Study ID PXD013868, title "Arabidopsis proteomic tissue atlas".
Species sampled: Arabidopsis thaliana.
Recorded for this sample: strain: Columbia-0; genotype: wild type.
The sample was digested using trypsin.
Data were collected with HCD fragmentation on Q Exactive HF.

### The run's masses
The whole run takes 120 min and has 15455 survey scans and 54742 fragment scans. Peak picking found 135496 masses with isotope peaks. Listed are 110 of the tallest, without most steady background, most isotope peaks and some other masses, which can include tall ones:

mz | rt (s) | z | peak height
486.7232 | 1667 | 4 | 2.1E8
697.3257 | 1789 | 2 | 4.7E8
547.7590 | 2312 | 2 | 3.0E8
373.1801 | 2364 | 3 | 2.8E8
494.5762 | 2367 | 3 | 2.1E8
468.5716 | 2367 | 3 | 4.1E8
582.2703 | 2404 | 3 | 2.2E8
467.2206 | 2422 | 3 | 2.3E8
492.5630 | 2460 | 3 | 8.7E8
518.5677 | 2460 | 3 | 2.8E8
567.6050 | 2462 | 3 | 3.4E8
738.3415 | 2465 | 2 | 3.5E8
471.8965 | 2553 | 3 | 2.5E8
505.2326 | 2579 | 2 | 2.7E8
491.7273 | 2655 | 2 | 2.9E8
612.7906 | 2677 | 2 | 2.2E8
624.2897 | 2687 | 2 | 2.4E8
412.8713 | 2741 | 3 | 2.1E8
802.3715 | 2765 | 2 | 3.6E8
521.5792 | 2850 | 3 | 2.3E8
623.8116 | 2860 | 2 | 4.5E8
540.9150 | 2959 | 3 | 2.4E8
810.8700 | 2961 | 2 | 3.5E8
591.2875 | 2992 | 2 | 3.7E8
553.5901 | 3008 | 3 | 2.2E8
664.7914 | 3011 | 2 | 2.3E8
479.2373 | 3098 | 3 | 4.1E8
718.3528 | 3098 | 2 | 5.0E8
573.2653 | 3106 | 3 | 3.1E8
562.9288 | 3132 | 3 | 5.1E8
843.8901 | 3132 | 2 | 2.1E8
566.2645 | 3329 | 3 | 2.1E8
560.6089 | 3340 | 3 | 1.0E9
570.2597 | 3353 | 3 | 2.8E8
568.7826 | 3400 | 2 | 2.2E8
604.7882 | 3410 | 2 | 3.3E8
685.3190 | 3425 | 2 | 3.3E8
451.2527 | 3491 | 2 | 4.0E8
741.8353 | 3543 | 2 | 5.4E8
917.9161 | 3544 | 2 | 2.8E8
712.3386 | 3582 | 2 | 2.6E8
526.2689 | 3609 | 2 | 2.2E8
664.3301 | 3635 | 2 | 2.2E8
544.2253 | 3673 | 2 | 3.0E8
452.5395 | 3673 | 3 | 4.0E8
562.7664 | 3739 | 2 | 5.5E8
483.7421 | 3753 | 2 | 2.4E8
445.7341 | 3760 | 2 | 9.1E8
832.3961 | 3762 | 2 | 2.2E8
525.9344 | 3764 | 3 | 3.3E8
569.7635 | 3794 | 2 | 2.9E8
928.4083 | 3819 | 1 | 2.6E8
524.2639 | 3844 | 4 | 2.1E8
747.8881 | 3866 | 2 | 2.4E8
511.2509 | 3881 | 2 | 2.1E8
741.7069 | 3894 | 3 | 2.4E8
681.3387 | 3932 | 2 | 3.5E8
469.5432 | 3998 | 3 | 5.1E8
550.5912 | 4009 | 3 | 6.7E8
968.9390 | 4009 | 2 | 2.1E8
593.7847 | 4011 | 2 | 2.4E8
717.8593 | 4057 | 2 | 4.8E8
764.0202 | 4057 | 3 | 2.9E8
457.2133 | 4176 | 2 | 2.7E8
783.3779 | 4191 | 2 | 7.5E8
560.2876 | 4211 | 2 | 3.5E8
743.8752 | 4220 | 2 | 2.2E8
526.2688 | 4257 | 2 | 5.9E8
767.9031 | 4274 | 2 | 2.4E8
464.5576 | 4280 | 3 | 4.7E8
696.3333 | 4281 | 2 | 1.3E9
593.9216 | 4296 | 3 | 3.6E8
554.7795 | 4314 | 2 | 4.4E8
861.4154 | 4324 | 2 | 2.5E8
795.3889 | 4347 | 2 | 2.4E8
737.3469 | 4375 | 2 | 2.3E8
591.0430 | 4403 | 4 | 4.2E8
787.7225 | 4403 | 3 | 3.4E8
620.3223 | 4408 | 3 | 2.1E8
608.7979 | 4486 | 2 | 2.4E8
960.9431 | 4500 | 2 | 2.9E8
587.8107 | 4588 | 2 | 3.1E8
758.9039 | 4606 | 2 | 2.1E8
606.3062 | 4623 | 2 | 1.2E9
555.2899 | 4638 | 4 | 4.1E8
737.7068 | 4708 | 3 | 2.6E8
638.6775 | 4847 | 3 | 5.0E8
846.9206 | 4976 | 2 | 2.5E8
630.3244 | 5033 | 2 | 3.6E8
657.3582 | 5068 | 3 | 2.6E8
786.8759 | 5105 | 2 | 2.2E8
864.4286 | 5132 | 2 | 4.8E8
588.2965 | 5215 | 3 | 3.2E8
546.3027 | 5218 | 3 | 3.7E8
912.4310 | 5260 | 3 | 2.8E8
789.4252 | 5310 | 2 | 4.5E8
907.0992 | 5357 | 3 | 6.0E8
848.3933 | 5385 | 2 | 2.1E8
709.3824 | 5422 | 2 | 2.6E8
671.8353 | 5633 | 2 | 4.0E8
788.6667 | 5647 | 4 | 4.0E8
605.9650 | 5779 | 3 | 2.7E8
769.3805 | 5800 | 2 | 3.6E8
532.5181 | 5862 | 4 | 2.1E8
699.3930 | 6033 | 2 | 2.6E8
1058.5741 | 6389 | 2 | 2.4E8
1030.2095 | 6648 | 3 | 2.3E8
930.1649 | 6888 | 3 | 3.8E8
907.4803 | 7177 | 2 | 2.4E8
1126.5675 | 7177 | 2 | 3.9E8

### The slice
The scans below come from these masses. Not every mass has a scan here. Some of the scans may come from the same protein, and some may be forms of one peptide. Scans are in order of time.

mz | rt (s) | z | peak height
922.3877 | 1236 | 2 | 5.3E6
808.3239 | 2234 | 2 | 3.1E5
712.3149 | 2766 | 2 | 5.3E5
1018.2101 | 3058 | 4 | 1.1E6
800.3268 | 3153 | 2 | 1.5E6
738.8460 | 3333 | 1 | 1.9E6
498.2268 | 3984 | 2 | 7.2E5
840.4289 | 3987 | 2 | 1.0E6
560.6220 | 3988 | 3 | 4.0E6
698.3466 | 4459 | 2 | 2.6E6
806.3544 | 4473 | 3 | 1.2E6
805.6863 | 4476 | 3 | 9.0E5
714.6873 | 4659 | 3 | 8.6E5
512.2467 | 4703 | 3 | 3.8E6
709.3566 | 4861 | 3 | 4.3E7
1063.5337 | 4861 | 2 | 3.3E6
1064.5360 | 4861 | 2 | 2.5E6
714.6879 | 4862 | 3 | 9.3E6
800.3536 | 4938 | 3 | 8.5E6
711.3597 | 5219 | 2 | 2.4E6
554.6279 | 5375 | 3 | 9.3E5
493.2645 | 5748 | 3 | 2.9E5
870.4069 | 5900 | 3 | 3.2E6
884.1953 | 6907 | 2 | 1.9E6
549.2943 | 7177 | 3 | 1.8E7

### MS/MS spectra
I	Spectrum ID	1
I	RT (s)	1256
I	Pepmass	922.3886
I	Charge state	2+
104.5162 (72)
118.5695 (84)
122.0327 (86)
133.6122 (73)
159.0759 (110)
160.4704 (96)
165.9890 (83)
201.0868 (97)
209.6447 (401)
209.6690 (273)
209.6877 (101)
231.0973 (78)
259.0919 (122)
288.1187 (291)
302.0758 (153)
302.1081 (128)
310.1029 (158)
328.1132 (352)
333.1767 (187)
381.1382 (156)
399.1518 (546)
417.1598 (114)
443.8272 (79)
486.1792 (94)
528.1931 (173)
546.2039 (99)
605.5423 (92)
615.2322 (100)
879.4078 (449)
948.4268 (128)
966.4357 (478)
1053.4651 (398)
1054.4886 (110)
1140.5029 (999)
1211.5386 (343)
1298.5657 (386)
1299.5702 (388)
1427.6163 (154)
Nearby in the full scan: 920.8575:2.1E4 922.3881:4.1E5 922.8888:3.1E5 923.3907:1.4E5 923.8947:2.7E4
Candidate: EESAESASSSGTGTTEGEK (prob. 99%)
Ions assigned:
y3: 333.18
y9: 879.41
y10: 966.44
y11: 1053.47
y12: 1140.50
y13: 1211.54
y14: 1298.57
y15: 1427.62
b2: 259.09
b4: 417.16
b5: 546.20
y10-18: 948.43
b3-18: 328.11
b4-18: 399.15
b5-18: 528.19
b6-18: 615.23
a2: 231.10
SA internal: 159.08
AE internal: 201.09
ESA internal: 288.12
y14 isotope: 1299.57

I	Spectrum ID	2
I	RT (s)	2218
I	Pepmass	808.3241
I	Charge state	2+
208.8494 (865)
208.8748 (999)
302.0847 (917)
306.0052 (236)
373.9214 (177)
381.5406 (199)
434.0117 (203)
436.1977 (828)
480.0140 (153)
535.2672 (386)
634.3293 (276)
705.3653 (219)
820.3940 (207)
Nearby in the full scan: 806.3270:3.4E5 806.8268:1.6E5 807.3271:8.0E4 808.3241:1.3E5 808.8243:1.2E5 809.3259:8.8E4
Candidate: EETC(cam)M(ox)EDAVVC(cam)TR (prob. 90%)
Ions assigned:
y3: 436.20
y4: 535.27
y5: 634.33
y6: 705.37
y7: 820.39

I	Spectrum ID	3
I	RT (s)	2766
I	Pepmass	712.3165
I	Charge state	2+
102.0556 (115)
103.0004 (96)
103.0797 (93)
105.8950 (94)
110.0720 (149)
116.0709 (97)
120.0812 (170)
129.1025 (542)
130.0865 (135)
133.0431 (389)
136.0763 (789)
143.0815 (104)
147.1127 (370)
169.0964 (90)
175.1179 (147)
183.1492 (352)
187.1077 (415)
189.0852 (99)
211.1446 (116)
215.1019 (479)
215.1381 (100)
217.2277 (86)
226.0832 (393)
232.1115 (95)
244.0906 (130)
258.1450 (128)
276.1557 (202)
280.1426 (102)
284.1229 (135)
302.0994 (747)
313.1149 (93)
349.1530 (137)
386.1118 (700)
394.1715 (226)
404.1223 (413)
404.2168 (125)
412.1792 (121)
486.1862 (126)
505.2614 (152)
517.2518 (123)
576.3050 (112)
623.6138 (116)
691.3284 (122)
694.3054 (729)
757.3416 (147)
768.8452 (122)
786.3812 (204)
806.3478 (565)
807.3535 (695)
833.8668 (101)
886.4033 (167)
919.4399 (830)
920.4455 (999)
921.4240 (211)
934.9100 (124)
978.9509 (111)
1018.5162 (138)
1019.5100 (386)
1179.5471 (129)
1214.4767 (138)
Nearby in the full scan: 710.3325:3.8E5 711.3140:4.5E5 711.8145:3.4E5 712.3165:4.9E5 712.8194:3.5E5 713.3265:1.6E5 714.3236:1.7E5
Candidate: ENC(cam)VIDDATGAEK selected as M+2 (prob. 99%)
Ions assigned:
y1: 147.11
y2: 276.16
y4: 404.22
y5: 505.26
y6: 576.31
y7: 691.33
y8: 806.35
y9: 919.44
y10: 1018.52
b2: 244.09
b3: 404.12
y1-18: 129.10
y1-17: 130.09
y2-18: 258.15
y6-17(2+): 280.14
b2-18: 226.08
b3-18: 386.11
a1: 102.06
DDA internal: 302.10
immonium C(cam): 133.04
y8 isotope: 807.35
y9 isotope: 920.45

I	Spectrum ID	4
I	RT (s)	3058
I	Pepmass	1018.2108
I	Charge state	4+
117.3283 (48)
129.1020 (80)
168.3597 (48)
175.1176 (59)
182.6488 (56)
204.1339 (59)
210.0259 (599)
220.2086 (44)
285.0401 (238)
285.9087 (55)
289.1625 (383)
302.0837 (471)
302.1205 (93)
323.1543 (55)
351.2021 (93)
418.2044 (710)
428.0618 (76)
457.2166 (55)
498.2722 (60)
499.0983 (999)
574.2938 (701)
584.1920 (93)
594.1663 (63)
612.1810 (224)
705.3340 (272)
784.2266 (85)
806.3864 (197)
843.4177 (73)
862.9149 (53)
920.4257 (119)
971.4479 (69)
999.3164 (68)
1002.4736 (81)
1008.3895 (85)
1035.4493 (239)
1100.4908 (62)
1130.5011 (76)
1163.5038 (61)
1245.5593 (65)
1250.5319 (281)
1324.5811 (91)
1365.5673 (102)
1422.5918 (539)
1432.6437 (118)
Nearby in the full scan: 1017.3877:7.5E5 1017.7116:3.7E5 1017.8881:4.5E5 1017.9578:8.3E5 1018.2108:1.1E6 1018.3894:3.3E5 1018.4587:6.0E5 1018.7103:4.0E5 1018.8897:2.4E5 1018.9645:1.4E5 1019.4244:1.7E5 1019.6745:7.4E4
Candidate: LGKEESAESASSSGTGTTEGEKQQQQSGSTEEQDTFFGK selected as M+2 (prob. 45%)
Ions assigned:
y2: 204.13
y3: 351.20
y4: 498.27
y8: 971.45
y9: 1100.49
b10: 1002.47
y1-18: 129.10
b9-18(2+): 457.22
b13-18: 1245.56

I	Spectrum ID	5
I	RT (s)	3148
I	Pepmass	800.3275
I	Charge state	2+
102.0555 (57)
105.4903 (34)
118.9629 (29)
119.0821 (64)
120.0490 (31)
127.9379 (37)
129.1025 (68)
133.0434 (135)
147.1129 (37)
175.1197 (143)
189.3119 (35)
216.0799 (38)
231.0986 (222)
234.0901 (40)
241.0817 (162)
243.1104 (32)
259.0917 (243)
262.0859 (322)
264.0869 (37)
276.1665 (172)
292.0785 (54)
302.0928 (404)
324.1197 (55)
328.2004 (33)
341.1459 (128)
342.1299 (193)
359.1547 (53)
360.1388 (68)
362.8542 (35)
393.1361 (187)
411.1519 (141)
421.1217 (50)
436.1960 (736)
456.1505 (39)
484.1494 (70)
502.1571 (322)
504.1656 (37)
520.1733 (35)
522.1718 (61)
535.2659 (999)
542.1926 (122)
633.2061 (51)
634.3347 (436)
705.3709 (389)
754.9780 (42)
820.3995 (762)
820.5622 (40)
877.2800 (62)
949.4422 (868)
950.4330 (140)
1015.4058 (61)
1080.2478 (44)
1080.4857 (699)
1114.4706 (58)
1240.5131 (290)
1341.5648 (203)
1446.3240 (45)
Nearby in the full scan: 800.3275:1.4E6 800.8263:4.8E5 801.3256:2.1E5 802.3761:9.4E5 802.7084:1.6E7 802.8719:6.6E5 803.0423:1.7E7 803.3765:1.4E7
Relative to scan 2, the neutral mass is about 15.99 Da lighter. The peaks in common include that scan's y3, y4, y5, y6 and y7.
Candidate: EETC(cam)MEDAVVC(cam)TR (prob. 99%)
Ions assigned:
y1: 175.12
y2: 276.17
y3: 436.20
y4: 535.27
y5: 634.33
y6: 705.37
y7: 820.40
y8: 949.44
y9: 1080.49
y10: 1240.51
y11: 1341.56
b2: 259.09
b3: 360.14
b4: 520.17
b2-18: 241.08
b3-18: 342.13
b4-18: 502.16
b5-18: 633.21
b7-18: 877.28
a1: 102.06
a2: 231.10
TC(cam)-28 internal: 234.09
TC(cam) internal: 262.09
C(cam)M internal: 292.08
C(cam)ME internal: 421.12
ETC(cam)M internal: 522.17
immonium C(cam): 133.04

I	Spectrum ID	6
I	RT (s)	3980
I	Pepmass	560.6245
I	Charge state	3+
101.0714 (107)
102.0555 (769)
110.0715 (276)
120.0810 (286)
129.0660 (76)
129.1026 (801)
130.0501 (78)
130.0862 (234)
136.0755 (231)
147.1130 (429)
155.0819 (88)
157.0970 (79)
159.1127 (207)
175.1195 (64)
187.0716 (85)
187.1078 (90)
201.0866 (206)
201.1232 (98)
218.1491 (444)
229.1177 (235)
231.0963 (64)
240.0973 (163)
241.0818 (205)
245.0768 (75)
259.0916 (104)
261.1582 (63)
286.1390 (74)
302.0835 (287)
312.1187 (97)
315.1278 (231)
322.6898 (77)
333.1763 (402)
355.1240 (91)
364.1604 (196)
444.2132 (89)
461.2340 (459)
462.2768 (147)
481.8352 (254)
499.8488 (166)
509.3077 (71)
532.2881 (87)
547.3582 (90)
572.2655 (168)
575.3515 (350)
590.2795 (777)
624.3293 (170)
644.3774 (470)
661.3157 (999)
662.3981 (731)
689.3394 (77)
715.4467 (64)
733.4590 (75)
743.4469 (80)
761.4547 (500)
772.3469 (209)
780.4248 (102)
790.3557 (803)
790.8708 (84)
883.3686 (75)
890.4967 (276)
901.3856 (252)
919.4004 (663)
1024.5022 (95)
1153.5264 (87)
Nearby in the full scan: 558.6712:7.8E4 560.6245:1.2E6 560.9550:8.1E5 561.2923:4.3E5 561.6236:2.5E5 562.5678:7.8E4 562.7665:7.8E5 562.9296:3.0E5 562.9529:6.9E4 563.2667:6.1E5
Candidate: KYGLLSVEEAEQDAK (prob. 90%)
Ions assigned:
y1: 147.11
y2: 218.15
y3: 333.18
y4: 461.23
y5: 590.28
y6: 661.32
y7: 790.36
y8: 919.40
b4: 462.28
b5: 575.35
b7: 761.45
b8: 890.50
y1-18: 129.10
y1-17: 130.09
y2-17: 201.12
y4-17: 444.21
y5-18: 572.27
y7-18: 772.35
y8-18: 901.39
b6-18: 644.38
b6-18(2+): 322.69
b7-18: 743.45
a5: 547.36
a7: 733.46
SV-28 internal: 159.11
DA internal: 187.07
SV internal: 187.11
EA internal: 201.09
VE internal: 229.12
EE-28 internal: 231.10
EE-18 internal: 241.08
EE internal: 259.09
QDA internal: 315.13
immonium Q: 101.07
immonium E: 102.06
immonium Y: 136.08

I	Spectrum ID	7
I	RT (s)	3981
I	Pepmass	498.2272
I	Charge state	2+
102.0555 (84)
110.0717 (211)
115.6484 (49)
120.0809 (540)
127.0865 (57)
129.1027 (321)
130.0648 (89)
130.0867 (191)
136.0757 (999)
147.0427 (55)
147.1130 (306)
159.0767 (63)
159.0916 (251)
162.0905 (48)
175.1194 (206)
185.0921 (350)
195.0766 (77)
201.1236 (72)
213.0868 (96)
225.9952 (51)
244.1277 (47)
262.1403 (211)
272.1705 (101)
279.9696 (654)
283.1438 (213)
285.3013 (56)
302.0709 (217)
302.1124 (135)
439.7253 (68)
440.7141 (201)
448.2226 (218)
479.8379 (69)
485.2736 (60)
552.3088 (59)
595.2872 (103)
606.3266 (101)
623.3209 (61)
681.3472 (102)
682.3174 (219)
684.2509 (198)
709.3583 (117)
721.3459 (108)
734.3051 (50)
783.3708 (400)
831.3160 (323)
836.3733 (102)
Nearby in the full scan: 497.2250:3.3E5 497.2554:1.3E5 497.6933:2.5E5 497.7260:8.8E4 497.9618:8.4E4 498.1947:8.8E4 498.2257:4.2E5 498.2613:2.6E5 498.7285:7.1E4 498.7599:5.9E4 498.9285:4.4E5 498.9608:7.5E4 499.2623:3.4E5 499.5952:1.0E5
Candidate: DPTSFWDK (prob. 99%)
Ions assigned:
y1: 147.11
y2: 262.14
y3: 448.22
y4: 595.29
y5: 682.32
y6: 783.37
y7(2+): 440.71
b2: 213.09
y1-18: 129.10
y1-17: 130.09
y2-18: 244.13
b2-18: 195.08
a2: 185.09
WD internal: 302.11
immonium F: 120.08
immonium W: 159.09

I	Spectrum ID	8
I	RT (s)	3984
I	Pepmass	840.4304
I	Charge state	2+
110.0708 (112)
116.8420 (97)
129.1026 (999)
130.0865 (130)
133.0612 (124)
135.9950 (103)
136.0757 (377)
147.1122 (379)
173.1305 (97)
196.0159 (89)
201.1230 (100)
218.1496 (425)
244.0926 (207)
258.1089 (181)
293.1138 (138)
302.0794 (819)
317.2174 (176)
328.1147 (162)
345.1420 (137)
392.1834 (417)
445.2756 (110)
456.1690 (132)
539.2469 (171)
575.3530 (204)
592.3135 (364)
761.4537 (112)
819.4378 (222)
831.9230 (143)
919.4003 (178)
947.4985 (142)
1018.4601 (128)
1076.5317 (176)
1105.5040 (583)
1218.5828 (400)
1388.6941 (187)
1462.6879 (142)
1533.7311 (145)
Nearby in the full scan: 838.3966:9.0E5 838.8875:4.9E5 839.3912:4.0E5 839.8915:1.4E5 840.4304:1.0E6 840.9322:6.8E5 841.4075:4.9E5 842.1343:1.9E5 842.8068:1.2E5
The same neutral mass as scan 6, in a different charge state and at about the same time. Recurring here: that scan's b5, b7, y1, y2 and y8.
Candidate: KYGLLSVEEAEQDAK (prob. 99%)
Ions assigned:
y1: 147.11
y2: 218.15
y8: 919.40
y9: 1018.46
y10: 1105.50
y11: 1218.58
y13: 1388.69
b5: 575.35
b7: 761.45
b13: 1462.69
b14: 1533.73
y1-18: 129.10
y1-17: 130.09
y2-17: 201.12
parent-17(2+): 831.92
QD internal: 244.09
EQ internal: 258.11
immonium Y: 136.08

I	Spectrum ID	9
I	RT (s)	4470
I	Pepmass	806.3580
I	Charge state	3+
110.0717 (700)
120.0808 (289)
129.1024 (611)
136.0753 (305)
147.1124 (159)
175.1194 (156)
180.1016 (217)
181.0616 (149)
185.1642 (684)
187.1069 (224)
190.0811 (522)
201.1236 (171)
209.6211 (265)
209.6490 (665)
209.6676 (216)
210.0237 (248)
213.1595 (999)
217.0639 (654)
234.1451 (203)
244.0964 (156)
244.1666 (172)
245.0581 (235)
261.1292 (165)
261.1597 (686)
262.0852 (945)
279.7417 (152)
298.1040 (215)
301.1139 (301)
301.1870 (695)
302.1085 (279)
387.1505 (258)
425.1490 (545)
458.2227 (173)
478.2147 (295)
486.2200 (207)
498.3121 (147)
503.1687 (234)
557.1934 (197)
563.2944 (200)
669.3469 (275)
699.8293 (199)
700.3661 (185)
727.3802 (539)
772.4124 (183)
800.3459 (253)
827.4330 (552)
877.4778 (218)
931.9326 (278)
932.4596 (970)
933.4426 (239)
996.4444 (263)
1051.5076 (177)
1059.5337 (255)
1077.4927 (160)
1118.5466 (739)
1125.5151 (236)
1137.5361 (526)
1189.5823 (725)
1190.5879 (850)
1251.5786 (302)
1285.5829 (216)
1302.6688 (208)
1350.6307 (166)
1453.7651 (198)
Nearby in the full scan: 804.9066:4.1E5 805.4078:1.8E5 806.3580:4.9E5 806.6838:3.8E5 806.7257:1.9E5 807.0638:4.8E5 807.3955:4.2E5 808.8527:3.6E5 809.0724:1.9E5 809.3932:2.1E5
Candidate: M(ox)NYEDFC(cam)HIASVC(cam)TEQIGPK selected as M+2 (prob. 99%)
Ions assigned:
y1: 147.11
y2: 244.17
y3: 301.19
y7: 772.41
y8: 932.46
y10: 1118.55
y11: 1189.58
y12: 1302.67
y18(2+): 1077.49
b2: 262.09
b3: 425.15
b8(2+): 557.19
y1-18: 129.10
y8-17(2+): 458.22
y19-18(2+): 1125.52
b2-17: 245.06
immonium H: 110.07
immonium F: 120.08
immonium Y: 136.08
y11 isotope: 1190.59

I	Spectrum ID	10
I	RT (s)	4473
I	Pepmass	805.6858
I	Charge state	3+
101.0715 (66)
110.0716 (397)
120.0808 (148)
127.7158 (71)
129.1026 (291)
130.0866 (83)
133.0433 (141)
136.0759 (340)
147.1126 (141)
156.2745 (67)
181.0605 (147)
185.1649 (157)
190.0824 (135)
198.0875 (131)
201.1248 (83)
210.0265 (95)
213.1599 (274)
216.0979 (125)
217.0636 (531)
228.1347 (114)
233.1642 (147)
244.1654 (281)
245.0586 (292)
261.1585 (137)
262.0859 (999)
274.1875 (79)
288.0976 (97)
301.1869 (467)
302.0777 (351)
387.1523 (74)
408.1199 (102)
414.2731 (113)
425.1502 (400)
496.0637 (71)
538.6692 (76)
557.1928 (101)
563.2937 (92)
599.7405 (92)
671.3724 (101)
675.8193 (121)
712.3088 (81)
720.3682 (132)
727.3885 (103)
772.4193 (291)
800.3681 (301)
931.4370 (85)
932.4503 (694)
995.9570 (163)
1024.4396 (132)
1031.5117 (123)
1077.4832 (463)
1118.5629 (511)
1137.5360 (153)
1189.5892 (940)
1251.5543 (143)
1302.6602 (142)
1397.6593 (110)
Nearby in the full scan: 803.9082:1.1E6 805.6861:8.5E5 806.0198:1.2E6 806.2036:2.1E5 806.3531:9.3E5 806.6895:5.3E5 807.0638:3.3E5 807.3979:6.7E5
Candidate: M(ox)NYEDFC(cam)HIASVC(cam)TEQIGPK (prob. 99%)
Ions assigned:
y1: 147.11
y2: 244.17
y3: 301.19
y4: 414.27
y6: 671.37
y7: 772.42
y8: 932.45
y9: 1031.51
y11: 1189.59
y12: 1302.66
y13(2+): 720.37
y16(2+): 931.44
y17(2+): 995.96
y18(2+): 1077.48
b2: 262.09
b3: 425.15
b8(2+): 557.19
y1-18: 129.10
y1-17: 130.09
b2-64: 198.09
b2-17: 245.06
b3-17: 408.12
immonium Q: 101.07
immonium H: 110.07
immonium F: 120.08
immonium C(cam): 133.04
immonium Y: 136.08

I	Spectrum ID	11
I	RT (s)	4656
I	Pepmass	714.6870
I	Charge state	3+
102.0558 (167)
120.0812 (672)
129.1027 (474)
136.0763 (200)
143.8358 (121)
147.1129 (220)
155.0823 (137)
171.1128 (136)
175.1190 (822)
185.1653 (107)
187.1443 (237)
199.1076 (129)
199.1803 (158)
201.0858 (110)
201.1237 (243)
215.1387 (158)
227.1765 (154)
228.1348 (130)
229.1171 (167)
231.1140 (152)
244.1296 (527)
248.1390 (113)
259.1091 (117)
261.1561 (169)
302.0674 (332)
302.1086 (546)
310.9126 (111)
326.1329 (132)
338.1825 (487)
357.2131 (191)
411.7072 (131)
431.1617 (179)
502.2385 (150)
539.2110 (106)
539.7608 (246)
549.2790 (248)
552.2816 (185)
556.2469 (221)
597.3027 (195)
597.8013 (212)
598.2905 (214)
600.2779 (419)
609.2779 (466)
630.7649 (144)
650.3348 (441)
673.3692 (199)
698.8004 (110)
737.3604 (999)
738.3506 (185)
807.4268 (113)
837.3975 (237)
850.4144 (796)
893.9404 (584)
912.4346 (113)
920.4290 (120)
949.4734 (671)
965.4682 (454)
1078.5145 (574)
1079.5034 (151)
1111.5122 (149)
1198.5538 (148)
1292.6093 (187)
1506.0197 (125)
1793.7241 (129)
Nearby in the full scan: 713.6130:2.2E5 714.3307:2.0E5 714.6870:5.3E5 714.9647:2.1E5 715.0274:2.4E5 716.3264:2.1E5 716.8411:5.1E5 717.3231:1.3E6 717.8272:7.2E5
Candidate: AVEGHDQLVEVDLSTNM(ox)IR (prob. 99%)
Ions assigned:
y1: 175.12
y4: 549.28
y5: 650.33
y6: 737.36
y8: 965.47
b2: 171.11
b9: 949.47
b10: 1078.51
b10(2+): 539.76
b12: 1292.61
b14-17(2+): 738.35
immonium E: 102.06

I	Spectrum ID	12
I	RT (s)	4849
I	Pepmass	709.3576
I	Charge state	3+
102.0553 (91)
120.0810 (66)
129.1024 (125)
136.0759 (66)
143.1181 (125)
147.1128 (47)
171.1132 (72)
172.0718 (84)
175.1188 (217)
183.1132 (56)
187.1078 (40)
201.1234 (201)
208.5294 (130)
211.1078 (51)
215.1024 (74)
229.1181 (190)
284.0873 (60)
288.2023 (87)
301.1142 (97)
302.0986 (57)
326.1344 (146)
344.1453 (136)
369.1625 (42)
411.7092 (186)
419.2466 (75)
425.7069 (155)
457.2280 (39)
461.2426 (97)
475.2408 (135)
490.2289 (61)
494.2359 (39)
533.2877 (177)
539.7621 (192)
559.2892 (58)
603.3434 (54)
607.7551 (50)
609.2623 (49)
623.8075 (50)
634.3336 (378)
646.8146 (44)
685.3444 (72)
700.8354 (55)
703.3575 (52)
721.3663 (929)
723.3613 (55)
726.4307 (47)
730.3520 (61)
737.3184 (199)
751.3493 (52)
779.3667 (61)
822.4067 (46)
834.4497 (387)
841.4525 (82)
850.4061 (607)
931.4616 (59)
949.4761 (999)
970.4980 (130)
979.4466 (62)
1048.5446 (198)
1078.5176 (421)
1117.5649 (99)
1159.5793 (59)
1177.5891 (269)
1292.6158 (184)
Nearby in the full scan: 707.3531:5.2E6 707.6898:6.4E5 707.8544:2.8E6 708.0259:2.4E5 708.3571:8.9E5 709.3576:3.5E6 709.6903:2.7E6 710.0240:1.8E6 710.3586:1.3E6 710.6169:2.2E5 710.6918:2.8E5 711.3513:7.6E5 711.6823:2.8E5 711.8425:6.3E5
Relative to scan 11, the neutral mass is about 15.99 Da lighter. The peaks in common include that scan's b2, b9, b10, b10(2+), b12 and y1. Shifted by that mass: scan 11's y4 to 533.29, y5 to 634.33, y6 to 721.37.
Candidate: AVEGHDQLVEVDLSTNMIR (prob. 99%)
Ions assigned:
y1: 175.12
y2: 288.20
y3: 419.25
y4: 533.29
y5: 634.33
y6: 721.37
y7: 834.45
y9: 1048.54
b2: 171.11
b5: 494.24
b6: 609.26
b7: 737.32
b7(2+): 369.16
b8: 850.41
b8(2+): 425.71
b9: 949.48
b9(2+): 475.24
b10: 1078.52
b10(2+): 539.76
b11: 1177.59
b12: 1292.62
b12(2+): 646.81
b13(2+): 703.36
b9-18: 931.46
b11-18: 1159.58
a2: 143.12
a8: 822.41
LS-18 internal: 183.11
VD-28 internal: 187.11
LS internal: 201.12
VE-18 internal: 211.11
VD internal: 215.10
VE internal: 229.12
EVD-18 internal: 326.13
EVD internal: 344.15
EVDL internal: 457.23
immonium E: 102.06
Another precursor seems to contribute: GNEFEDYFLKR, 2+, precursor 709.34. Ions: b2 172.07, b3 301.11, y5 726.43, y6 841.45, y7 970.50, y8 1117.56

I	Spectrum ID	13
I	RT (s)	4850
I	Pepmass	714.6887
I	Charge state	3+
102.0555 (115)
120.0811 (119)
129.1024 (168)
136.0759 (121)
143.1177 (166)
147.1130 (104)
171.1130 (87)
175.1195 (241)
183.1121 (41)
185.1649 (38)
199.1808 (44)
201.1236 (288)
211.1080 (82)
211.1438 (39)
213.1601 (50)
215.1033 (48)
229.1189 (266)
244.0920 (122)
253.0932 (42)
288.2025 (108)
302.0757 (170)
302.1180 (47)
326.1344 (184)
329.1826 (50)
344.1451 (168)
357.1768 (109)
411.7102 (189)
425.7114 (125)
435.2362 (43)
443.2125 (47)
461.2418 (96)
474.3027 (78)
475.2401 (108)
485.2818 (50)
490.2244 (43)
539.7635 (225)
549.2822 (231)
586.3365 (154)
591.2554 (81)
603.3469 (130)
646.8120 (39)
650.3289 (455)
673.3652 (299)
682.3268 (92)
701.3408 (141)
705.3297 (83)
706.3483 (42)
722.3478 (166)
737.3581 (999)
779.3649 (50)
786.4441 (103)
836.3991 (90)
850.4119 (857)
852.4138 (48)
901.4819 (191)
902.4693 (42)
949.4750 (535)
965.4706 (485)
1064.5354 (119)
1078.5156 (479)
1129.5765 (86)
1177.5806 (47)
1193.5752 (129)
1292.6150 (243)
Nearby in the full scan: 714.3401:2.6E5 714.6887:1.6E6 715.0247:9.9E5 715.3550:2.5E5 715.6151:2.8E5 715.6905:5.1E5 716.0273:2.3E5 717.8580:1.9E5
Same precursor as scan 11, but 3 min later. The peaks in common include that scan's b10, b10(2+), b12, y1, y4, y5, y6 and y8.
Candidate: AVEGHDQLVEVDLSTNM(ox)IR (prob. 98%)
Ions assigned:
y1: 175.12
y2: 288.20
y3: 435.24
y4: 549.28
y5: 650.33
y6: 737.36
y8: 965.47
y9: 1064.54
y10: 1193.58
b2: 171.11
b4: 357.18
b8: 850.41
b8(2+): 425.71
b9: 949.48
b9(2+): 475.24
b10: 1078.52
b10(2+): 539.76
b11: 1177.58
b12: 1292.62
b12(2+): 646.81
y4-64: 485.28
y6-64: 673.37
y7-64: 786.44
b6-18: 591.26
a2: 143.12
a4: 329.18
LS-18 internal: 183.11
LV-28 internal: 185.16
LS internal: 201.12
VE-18 internal: 211.11
LV internal: 213.16
VD internal: 215.10
VE internal: 229.12
DQ internal: 244.09
HD internal: 253.09
EVD-18 internal: 326.13
EVD internal: 344.15
VEVD internal: 443.21
immonium E: 102.06

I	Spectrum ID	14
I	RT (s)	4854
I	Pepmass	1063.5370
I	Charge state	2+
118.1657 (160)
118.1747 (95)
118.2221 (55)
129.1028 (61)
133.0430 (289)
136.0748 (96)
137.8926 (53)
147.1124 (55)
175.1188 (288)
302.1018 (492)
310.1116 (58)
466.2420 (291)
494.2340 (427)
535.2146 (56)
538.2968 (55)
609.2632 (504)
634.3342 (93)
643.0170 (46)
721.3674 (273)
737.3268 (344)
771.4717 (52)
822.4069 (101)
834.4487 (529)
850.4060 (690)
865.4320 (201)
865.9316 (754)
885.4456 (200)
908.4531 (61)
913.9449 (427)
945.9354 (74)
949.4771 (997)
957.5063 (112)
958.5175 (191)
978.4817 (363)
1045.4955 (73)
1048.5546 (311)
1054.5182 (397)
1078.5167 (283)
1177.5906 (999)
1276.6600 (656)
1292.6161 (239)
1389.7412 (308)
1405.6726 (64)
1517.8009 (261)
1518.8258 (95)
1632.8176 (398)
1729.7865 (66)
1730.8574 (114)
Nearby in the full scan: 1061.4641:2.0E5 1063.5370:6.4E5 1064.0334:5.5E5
The same neutral mass as scan 12, at another charge and at about the same time. Shared peaks include that scan's b10, b11, b12, y1, y5, y6, y7 and y9.
Candidate: AVEGHDQLVEVDLSTNMIR (prob. 90%)
Ions assigned:
y1: 175.12
y5: 634.33
y6: 721.37
y7: 834.45
y9: 1048.55
y11: 1276.66
y12: 1389.74
y13: 1517.80
y14: 1632.82
y15(2+): 885.45
y16(2+): 913.94
y17(2+): 978.48
b5: 494.23
b6: 609.26
b7: 737.33
b8: 850.41
b9: 949.48
b10: 1078.52
b11: 1177.59
b12: 1292.62
b9-18(2+): 466.24
a8: 822.41
parent-18(2+): 1054.52

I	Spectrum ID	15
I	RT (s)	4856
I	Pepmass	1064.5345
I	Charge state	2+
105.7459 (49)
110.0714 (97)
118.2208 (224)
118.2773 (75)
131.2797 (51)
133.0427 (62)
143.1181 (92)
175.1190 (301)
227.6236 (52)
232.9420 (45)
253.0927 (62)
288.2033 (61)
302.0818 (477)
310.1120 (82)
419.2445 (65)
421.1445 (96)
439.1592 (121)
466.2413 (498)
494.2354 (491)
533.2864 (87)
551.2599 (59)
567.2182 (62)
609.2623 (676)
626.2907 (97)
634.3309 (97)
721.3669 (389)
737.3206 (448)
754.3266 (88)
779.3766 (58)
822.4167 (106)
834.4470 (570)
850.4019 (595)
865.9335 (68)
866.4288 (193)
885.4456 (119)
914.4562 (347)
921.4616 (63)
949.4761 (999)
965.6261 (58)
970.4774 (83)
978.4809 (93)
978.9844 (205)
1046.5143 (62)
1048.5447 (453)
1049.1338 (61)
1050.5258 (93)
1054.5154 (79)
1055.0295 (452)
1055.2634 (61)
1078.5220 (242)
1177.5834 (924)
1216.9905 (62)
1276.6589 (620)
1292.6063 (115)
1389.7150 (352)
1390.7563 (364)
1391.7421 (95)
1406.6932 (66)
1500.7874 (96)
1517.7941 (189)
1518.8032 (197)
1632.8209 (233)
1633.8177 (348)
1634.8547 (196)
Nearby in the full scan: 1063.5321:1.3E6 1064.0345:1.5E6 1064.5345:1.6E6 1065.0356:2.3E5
Candidate: AVEGHDQLVEVDLSTNMIR selected as M+2 (prob. 99%)
Ions assigned:
y1: 175.12
y2: 288.20
y3: 419.24
y4: 533.29
y5: 634.33
y6: 721.37
y7: 834.45
y9: 1048.54
y11: 1276.66
y13: 1517.79
y14: 1632.82
y15(2+): 885.45
y17(2+): 978.48
b5: 494.24
b6: 609.26
b7: 737.32
b8: 850.40
b9: 949.48
b10: 1078.52
b11: 1177.58
b12: 1292.61
y13-17: 1500.79
b9-18(2+): 466.24
a2: 143.12
a10: 1050.53
parent-18(2+): 1054.52
parent-17(2+): 1055.03
HD internal: 253.09
GHD internal: 310.11
EGHD internal: 439.16
immonium H: 110.07
y17(2+) isotope: 978.98
y13 isotope: 1518.80
y14 isotope: 1633.82

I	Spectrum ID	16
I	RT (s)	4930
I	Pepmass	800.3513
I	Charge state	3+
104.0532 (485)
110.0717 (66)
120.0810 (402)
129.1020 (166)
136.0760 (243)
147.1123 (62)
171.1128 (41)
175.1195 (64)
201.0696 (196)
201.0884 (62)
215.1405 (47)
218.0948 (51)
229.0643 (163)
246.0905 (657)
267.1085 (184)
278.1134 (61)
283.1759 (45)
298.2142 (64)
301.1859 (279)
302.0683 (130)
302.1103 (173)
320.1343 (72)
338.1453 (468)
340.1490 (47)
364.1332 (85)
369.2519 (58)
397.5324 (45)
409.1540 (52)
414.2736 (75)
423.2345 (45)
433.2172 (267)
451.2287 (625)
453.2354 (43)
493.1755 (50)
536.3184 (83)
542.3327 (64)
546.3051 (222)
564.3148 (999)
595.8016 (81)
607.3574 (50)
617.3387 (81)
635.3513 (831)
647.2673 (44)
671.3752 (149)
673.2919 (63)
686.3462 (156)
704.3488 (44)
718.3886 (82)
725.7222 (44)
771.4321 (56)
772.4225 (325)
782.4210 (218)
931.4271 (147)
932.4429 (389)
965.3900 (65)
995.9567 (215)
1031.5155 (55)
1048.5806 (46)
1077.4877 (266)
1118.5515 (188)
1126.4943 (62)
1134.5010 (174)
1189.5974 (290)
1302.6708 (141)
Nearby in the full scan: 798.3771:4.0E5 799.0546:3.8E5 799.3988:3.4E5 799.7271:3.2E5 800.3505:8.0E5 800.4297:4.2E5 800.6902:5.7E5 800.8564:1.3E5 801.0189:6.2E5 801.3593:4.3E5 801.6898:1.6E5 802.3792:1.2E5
Relative to scan 10, the neutral mass is about 16.00 Da lighter. Shared peaks include that scan's y7, y8, y9, y11, y12, y16(2+), y17(2+) and y18(2+). Shifted by that mass: that scan's b3 to 409.15.
Candidate: MNYEDFC(cam)HIASVC(cam)TEQIGPK (prob. 99%)
Ions assigned:
y1: 147.11
y3: 301.19
y4: 414.27
y5: 542.33
y6: 671.38
y7: 772.42
y8: 932.44
y9: 1031.52
y10: 1118.55
y11: 1189.60
y12: 1302.67
y16(2+): 931.43
y17(2+): 995.96
y18(2+): 1077.49
y19(2+): 1134.50
b2: 246.09
b3: 409.15
y1-18: 129.10
y3-18: 283.18
b2-17: 229.06
a2: 218.09
IG internal: 171.11
NY internal: 278.11
immonium M: 104.05
immonium H: 110.07
immonium F: 120.08
immonium Y: 136.08

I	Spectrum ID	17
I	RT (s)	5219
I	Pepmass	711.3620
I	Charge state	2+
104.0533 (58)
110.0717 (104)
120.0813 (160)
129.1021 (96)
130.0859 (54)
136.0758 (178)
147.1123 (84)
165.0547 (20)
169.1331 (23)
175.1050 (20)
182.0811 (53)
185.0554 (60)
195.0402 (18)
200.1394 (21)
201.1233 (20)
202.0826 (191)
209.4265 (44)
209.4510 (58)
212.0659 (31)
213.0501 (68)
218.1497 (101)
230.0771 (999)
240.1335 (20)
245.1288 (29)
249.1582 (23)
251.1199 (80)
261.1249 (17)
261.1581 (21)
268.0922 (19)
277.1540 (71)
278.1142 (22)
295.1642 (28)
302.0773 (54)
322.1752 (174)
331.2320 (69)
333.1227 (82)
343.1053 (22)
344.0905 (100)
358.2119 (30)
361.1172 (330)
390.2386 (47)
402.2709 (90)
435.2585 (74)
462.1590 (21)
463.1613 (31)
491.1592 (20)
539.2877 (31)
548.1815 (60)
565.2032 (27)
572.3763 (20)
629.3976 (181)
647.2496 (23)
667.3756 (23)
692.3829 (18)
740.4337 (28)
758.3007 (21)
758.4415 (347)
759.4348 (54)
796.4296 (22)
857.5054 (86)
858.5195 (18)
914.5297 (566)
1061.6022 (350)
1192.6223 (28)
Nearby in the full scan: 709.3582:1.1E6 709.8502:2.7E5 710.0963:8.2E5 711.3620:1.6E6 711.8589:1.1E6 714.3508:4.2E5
Candidate: DNMFGVEGGIALAK (prob. 90%)
Ions assigned:
y1: 147.11
y2: 218.15
y3: 331.23
y4: 402.27
y6: 572.38
y7: 629.40
y8: 758.44
y9: 857.51
y10: 914.53
y11: 1061.60
b2: 230.08
b3: 361.12
b5: 565.20
y1-18: 129.10
y1-17: 130.09
y2-18: 200.14
y2-17: 201.12
y8-18: 740.43
b2-18: 212.07
b2-17: 213.05
b3-18: 343.11
b3-17: 344.09
b4-17: 491.16
b5-17: 548.18
b6-17: 647.25
a2: 202.08
a3: 333.12
immonium M: 104.05
immonium F: 120.08

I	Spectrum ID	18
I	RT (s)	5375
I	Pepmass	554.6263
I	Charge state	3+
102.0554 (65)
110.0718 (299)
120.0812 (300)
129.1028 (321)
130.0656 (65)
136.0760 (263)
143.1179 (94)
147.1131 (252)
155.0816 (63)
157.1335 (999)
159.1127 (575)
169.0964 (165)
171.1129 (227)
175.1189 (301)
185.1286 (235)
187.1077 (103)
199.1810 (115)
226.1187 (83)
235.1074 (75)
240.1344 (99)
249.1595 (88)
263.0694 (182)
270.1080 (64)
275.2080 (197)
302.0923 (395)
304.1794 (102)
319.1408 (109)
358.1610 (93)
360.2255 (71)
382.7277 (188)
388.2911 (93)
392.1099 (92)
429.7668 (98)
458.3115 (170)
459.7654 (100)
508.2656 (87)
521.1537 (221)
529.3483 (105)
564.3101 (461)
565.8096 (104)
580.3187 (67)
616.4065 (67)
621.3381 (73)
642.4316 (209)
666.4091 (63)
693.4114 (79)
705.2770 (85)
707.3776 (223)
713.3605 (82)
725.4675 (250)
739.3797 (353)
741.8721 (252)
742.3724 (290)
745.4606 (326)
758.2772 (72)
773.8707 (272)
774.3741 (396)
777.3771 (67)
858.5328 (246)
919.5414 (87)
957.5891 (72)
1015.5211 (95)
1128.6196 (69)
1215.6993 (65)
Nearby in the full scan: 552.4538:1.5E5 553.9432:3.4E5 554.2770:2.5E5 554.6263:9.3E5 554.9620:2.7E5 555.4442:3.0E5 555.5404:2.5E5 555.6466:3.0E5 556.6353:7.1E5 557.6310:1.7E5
Candidate: ALDM(ox)EEVIEDIIKK (prob. 99%)
Ions assigned:
y1: 147.11
y2: 275.21
y3: 388.29
y5: 616.41
y7: 858.53
y7(2+): 429.77
y8: 957.59
y10: 1215.70
y12(2+): 739.38
b2: 185.13
b6: 705.28
y1-18: 129.10
y12-64(2+): 707.38
a2: 157.13
EEV internal: 358.16
DM(ox)E internal: 392.11
DM(ox)EE internal: 521.15
immonium E: 102.06

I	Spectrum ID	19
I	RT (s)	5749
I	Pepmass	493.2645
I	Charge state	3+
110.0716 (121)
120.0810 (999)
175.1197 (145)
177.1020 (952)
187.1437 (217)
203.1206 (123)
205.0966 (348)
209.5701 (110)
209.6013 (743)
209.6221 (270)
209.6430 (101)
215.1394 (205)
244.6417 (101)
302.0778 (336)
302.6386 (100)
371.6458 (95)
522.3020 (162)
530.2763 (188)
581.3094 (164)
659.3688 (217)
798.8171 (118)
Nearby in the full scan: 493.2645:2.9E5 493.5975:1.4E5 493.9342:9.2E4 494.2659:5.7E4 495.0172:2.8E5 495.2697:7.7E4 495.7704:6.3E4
Candidate: GFLTTADIHSLFR (prob. 90%)
Ions assigned:
y1: 175.12
y4: 522.30
y5: 659.37
y9(2+): 530.28
b2: 205.10
y3-17(2+): 209.62
a2: 177.10
LT-28 internal: 187.14
LT internal: 215.14
immonium H: 110.07
immonium F: 120.08

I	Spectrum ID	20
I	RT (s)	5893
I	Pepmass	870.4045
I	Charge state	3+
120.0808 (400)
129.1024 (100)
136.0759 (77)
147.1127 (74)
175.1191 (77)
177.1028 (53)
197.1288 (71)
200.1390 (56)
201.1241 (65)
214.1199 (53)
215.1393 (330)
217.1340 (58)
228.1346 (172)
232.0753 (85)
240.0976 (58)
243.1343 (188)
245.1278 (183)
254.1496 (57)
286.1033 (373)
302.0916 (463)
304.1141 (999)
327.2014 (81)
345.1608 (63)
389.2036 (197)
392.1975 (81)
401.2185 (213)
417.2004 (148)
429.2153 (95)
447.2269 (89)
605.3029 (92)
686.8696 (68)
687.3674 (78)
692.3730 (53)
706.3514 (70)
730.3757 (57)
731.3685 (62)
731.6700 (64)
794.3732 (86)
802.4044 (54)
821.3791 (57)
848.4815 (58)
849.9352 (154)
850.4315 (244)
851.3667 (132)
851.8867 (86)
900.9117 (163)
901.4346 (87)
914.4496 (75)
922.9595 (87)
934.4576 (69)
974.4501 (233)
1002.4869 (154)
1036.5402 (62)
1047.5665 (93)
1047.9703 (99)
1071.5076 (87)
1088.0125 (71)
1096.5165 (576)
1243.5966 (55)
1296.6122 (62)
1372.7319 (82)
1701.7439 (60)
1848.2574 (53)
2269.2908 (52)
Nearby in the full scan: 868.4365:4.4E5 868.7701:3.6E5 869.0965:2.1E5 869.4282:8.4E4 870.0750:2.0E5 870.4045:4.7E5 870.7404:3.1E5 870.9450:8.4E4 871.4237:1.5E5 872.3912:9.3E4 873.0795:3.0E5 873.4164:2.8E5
Candidate: TSDLPFFVNSNEWHLDTSAGASGR selected as M+1 (prob. 99%)
Ions assigned:
y1: 175.12
y5: 447.23
y7: 605.30
y8: 706.35
y9: 821.38
y10: 934.46
y11: 1071.51
y15(2+): 794.37
y16: 1701.74
y16(2+): 851.37
y17(2+): 900.91
y18(2+): 974.45
y19(2+): 1047.97
y20(2+): 1096.52
b3: 304.11
b4: 417.20
y5-18: 429.22
y8-17(2+): 345.16
y20-17(2+): 1088.01
b3-18: 286.10
a4: 389.20
VN internal: 214.12
PF-28 internal: 217.13
PF internal: 245.13
PFF internal: 392.20
immonium F: 120.08

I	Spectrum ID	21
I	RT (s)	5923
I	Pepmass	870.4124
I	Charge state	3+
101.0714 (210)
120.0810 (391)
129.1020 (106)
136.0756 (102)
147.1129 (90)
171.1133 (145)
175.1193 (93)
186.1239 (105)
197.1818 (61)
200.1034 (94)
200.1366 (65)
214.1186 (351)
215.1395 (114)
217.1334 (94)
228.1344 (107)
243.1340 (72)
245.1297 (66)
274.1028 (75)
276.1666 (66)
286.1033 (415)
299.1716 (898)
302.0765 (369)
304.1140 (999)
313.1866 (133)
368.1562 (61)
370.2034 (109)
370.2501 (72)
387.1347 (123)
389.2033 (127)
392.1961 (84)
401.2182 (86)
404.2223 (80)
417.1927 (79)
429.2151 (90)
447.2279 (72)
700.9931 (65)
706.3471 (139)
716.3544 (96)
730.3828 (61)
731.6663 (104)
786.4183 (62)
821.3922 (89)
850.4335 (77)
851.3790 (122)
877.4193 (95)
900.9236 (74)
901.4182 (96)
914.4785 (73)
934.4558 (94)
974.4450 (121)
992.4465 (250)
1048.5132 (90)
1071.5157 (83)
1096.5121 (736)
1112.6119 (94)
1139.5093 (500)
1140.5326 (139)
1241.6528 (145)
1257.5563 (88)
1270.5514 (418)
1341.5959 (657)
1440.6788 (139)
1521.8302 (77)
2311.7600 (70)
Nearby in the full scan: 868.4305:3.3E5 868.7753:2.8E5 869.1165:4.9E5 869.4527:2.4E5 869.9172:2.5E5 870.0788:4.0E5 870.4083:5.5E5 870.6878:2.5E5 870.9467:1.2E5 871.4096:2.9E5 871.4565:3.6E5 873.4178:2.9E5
Candidate: TSDLPFFVNSNEWHLDTSAGASGR selected as M+1 (prob. 90%)
Ions assigned:
y1: 175.12
y5: 447.23
y8: 706.35
y10: 934.46
y11: 1071.52
y16(2+): 851.38
y17(2+): 900.92
y18(2+): 974.45
y20(2+): 1096.51
b3: 304.11
b4: 417.19
y5-18: 429.22
b3-18: 286.10
a4: 389.20
AGA internal: 200.10
PFF internal: 392.20
immonium F: 120.08
y17(2+) isotope: 901.42

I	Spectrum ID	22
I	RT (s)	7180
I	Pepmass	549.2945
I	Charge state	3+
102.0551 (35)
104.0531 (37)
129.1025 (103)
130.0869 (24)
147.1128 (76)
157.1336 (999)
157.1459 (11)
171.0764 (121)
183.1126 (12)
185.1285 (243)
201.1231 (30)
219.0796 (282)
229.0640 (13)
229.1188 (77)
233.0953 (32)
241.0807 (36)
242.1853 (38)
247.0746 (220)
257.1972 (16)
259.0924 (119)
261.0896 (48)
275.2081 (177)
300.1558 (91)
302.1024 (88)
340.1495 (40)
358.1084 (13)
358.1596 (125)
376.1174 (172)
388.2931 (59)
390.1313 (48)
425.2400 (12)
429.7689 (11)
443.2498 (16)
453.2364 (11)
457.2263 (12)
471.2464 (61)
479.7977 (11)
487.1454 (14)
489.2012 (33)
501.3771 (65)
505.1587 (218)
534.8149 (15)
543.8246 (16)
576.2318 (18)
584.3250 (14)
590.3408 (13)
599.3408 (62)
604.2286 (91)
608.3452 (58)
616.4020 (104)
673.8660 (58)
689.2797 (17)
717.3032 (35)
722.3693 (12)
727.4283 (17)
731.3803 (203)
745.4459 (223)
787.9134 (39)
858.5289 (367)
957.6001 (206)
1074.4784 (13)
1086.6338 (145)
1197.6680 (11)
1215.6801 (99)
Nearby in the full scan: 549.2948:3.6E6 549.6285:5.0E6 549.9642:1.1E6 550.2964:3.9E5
Relative to scan 18, this peptide measures about 16.00 Da lighter. Shared peaks include scan 18's y1, y2, y3, y5, y7, y7(2+), y8 and y10. Moved by the same mass, divided by the ion's charge: scan 18's b6 to 689.28, y12(2+) to 731.38.
Candidate: ALDMEEVIEDIIKK (prob. 99%)
Ions assigned:
y1: 147.11
y2: 275.21
y3: 388.29
y4: 501.38
y5: 616.40
y6: 745.45
y7: 858.53
y7(2+): 429.77
y8: 957.60
y9: 1086.63
y9(2+): 543.82
y10: 1215.68
y10(2+): 608.35
y11(2+): 673.87
y12(2+): 731.38
b2: 185.13
b3: 300.16
b6: 689.28
y1-18: 129.10
y1-17: 130.09
y2-18: 257.20
y6-18: 727.43
y9-18(2+): 534.81
y10-18: 1197.67
y10-18(2+): 599.34
y12-18(2+): 722.37
a2: 157.13
LD-28 internal: 201.12
DM-28 internal: 219.08
LD internal: 229.12
ME-28 internal: 233.10
EE-18 internal: 241.08
IK internal: 242.19
DM internal: 247.07
EE internal: 259.09
ME internal: 261.09
EEV-18 internal: 340.15
DME-18 internal: 358.11
EEV internal: 358.16
DME internal: 376.12
MEE internal: 390.13
VIED internal: 457.23
EEVI internal: 471.25
LDME internal: 489.20
DMEE internal: 505.16
immonium E: 102.06
immonium M: 104.05

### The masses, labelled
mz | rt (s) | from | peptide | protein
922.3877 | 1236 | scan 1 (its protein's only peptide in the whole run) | EESAESASSSGTGTTEGEK | TIM44-2 (rests on one peptide)
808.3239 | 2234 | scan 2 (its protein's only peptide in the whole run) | EETC(cam)M(ox)EDAVVC(cam)TR | T7N9.16 (O04559) (rests on one peptide)
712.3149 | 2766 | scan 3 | ENC(cam)VIDDATGAEK selected as M+2 | TON2
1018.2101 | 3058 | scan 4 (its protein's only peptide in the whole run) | LGKEESAESASSSGTGTTEGEKQQQQSGSTEEQDTFFGK selected as M+2 (only a guess) | TIM44-2, if the peptide is right (rests on one peptide)
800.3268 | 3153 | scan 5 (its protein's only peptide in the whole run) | EETC(cam)MEDAVVC(cam)TR | T7N9.16 (O04559) (rests on one peptide)
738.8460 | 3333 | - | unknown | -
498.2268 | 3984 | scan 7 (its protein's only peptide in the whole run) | DPTSFWDK | CYP710A1 (or a close relative) (rests on one peptide)
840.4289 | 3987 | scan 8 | KYGLLSVEEAEQDAK | RANGAP1
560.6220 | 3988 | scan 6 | KYGLLSVEEAEQDAK | RANGAP1
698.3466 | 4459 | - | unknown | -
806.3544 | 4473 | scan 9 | M(ox)NYEDFC(cam)HIASVC(cam)TEQIGPK selected as M+2 | TON2
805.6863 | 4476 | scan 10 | M(ox)NYEDFC(cam)HIASVC(cam)TEQIGPK | TON2
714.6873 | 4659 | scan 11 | AVEGHDQLVEVDLSTNM(ox)IR | RANGAP1
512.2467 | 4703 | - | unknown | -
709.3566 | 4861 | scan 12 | AVEGHDQLVEVDLSTNMIR | RANGAP1
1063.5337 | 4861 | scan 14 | AVEGHDQLVEVDLSTNMIR | RANGAP1
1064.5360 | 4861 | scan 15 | AVEGHDQLVEVDLSTNMIR selected as M+2 | RANGAP1
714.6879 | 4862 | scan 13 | AVEGHDQLVEVDLSTNM(ox)IR | RANGAP1
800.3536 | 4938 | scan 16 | MNYEDFC(cam)HIASVC(cam)TEQIGPK | TON2
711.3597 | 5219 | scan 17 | DNMFGVEGGIALAK | RANGAP1
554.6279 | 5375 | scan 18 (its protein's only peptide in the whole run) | ALDM(ox)EEVIEDIIKK | Selenium binding protein (Q8W465) (rests on one peptide)
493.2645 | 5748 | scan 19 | GFLTTADIHSLFR | TON2
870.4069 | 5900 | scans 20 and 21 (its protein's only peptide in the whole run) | TSDLPFFVNSNEWHLDTSAGASGR selected as M+1 | T1B9.16 (rests on one peptide)
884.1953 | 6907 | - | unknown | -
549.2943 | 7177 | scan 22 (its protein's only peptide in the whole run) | ALDMEEVIEDIIKK | Selenium binding protein (Q8W465) (rests on one peptide)

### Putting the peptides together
- Scans 3, 9, 10, 16 and 19: 3 peptides of Probable serine/threonine-protein phosphatase 2A regulatory subunit B'' subunit TON2 (TON2, Q9FEE2). These scans cover residues 120-152 and 387-399 of its 480 residues.
- Scans 6, 8, 11, 12, 13, 14, 15 and 17: 3 peptides of RAN GTPase-activating protein 1 (RANGAP1, Q9LE82). These scans cover residues 45-59, 330-343 and 429-447 of its 535 residues.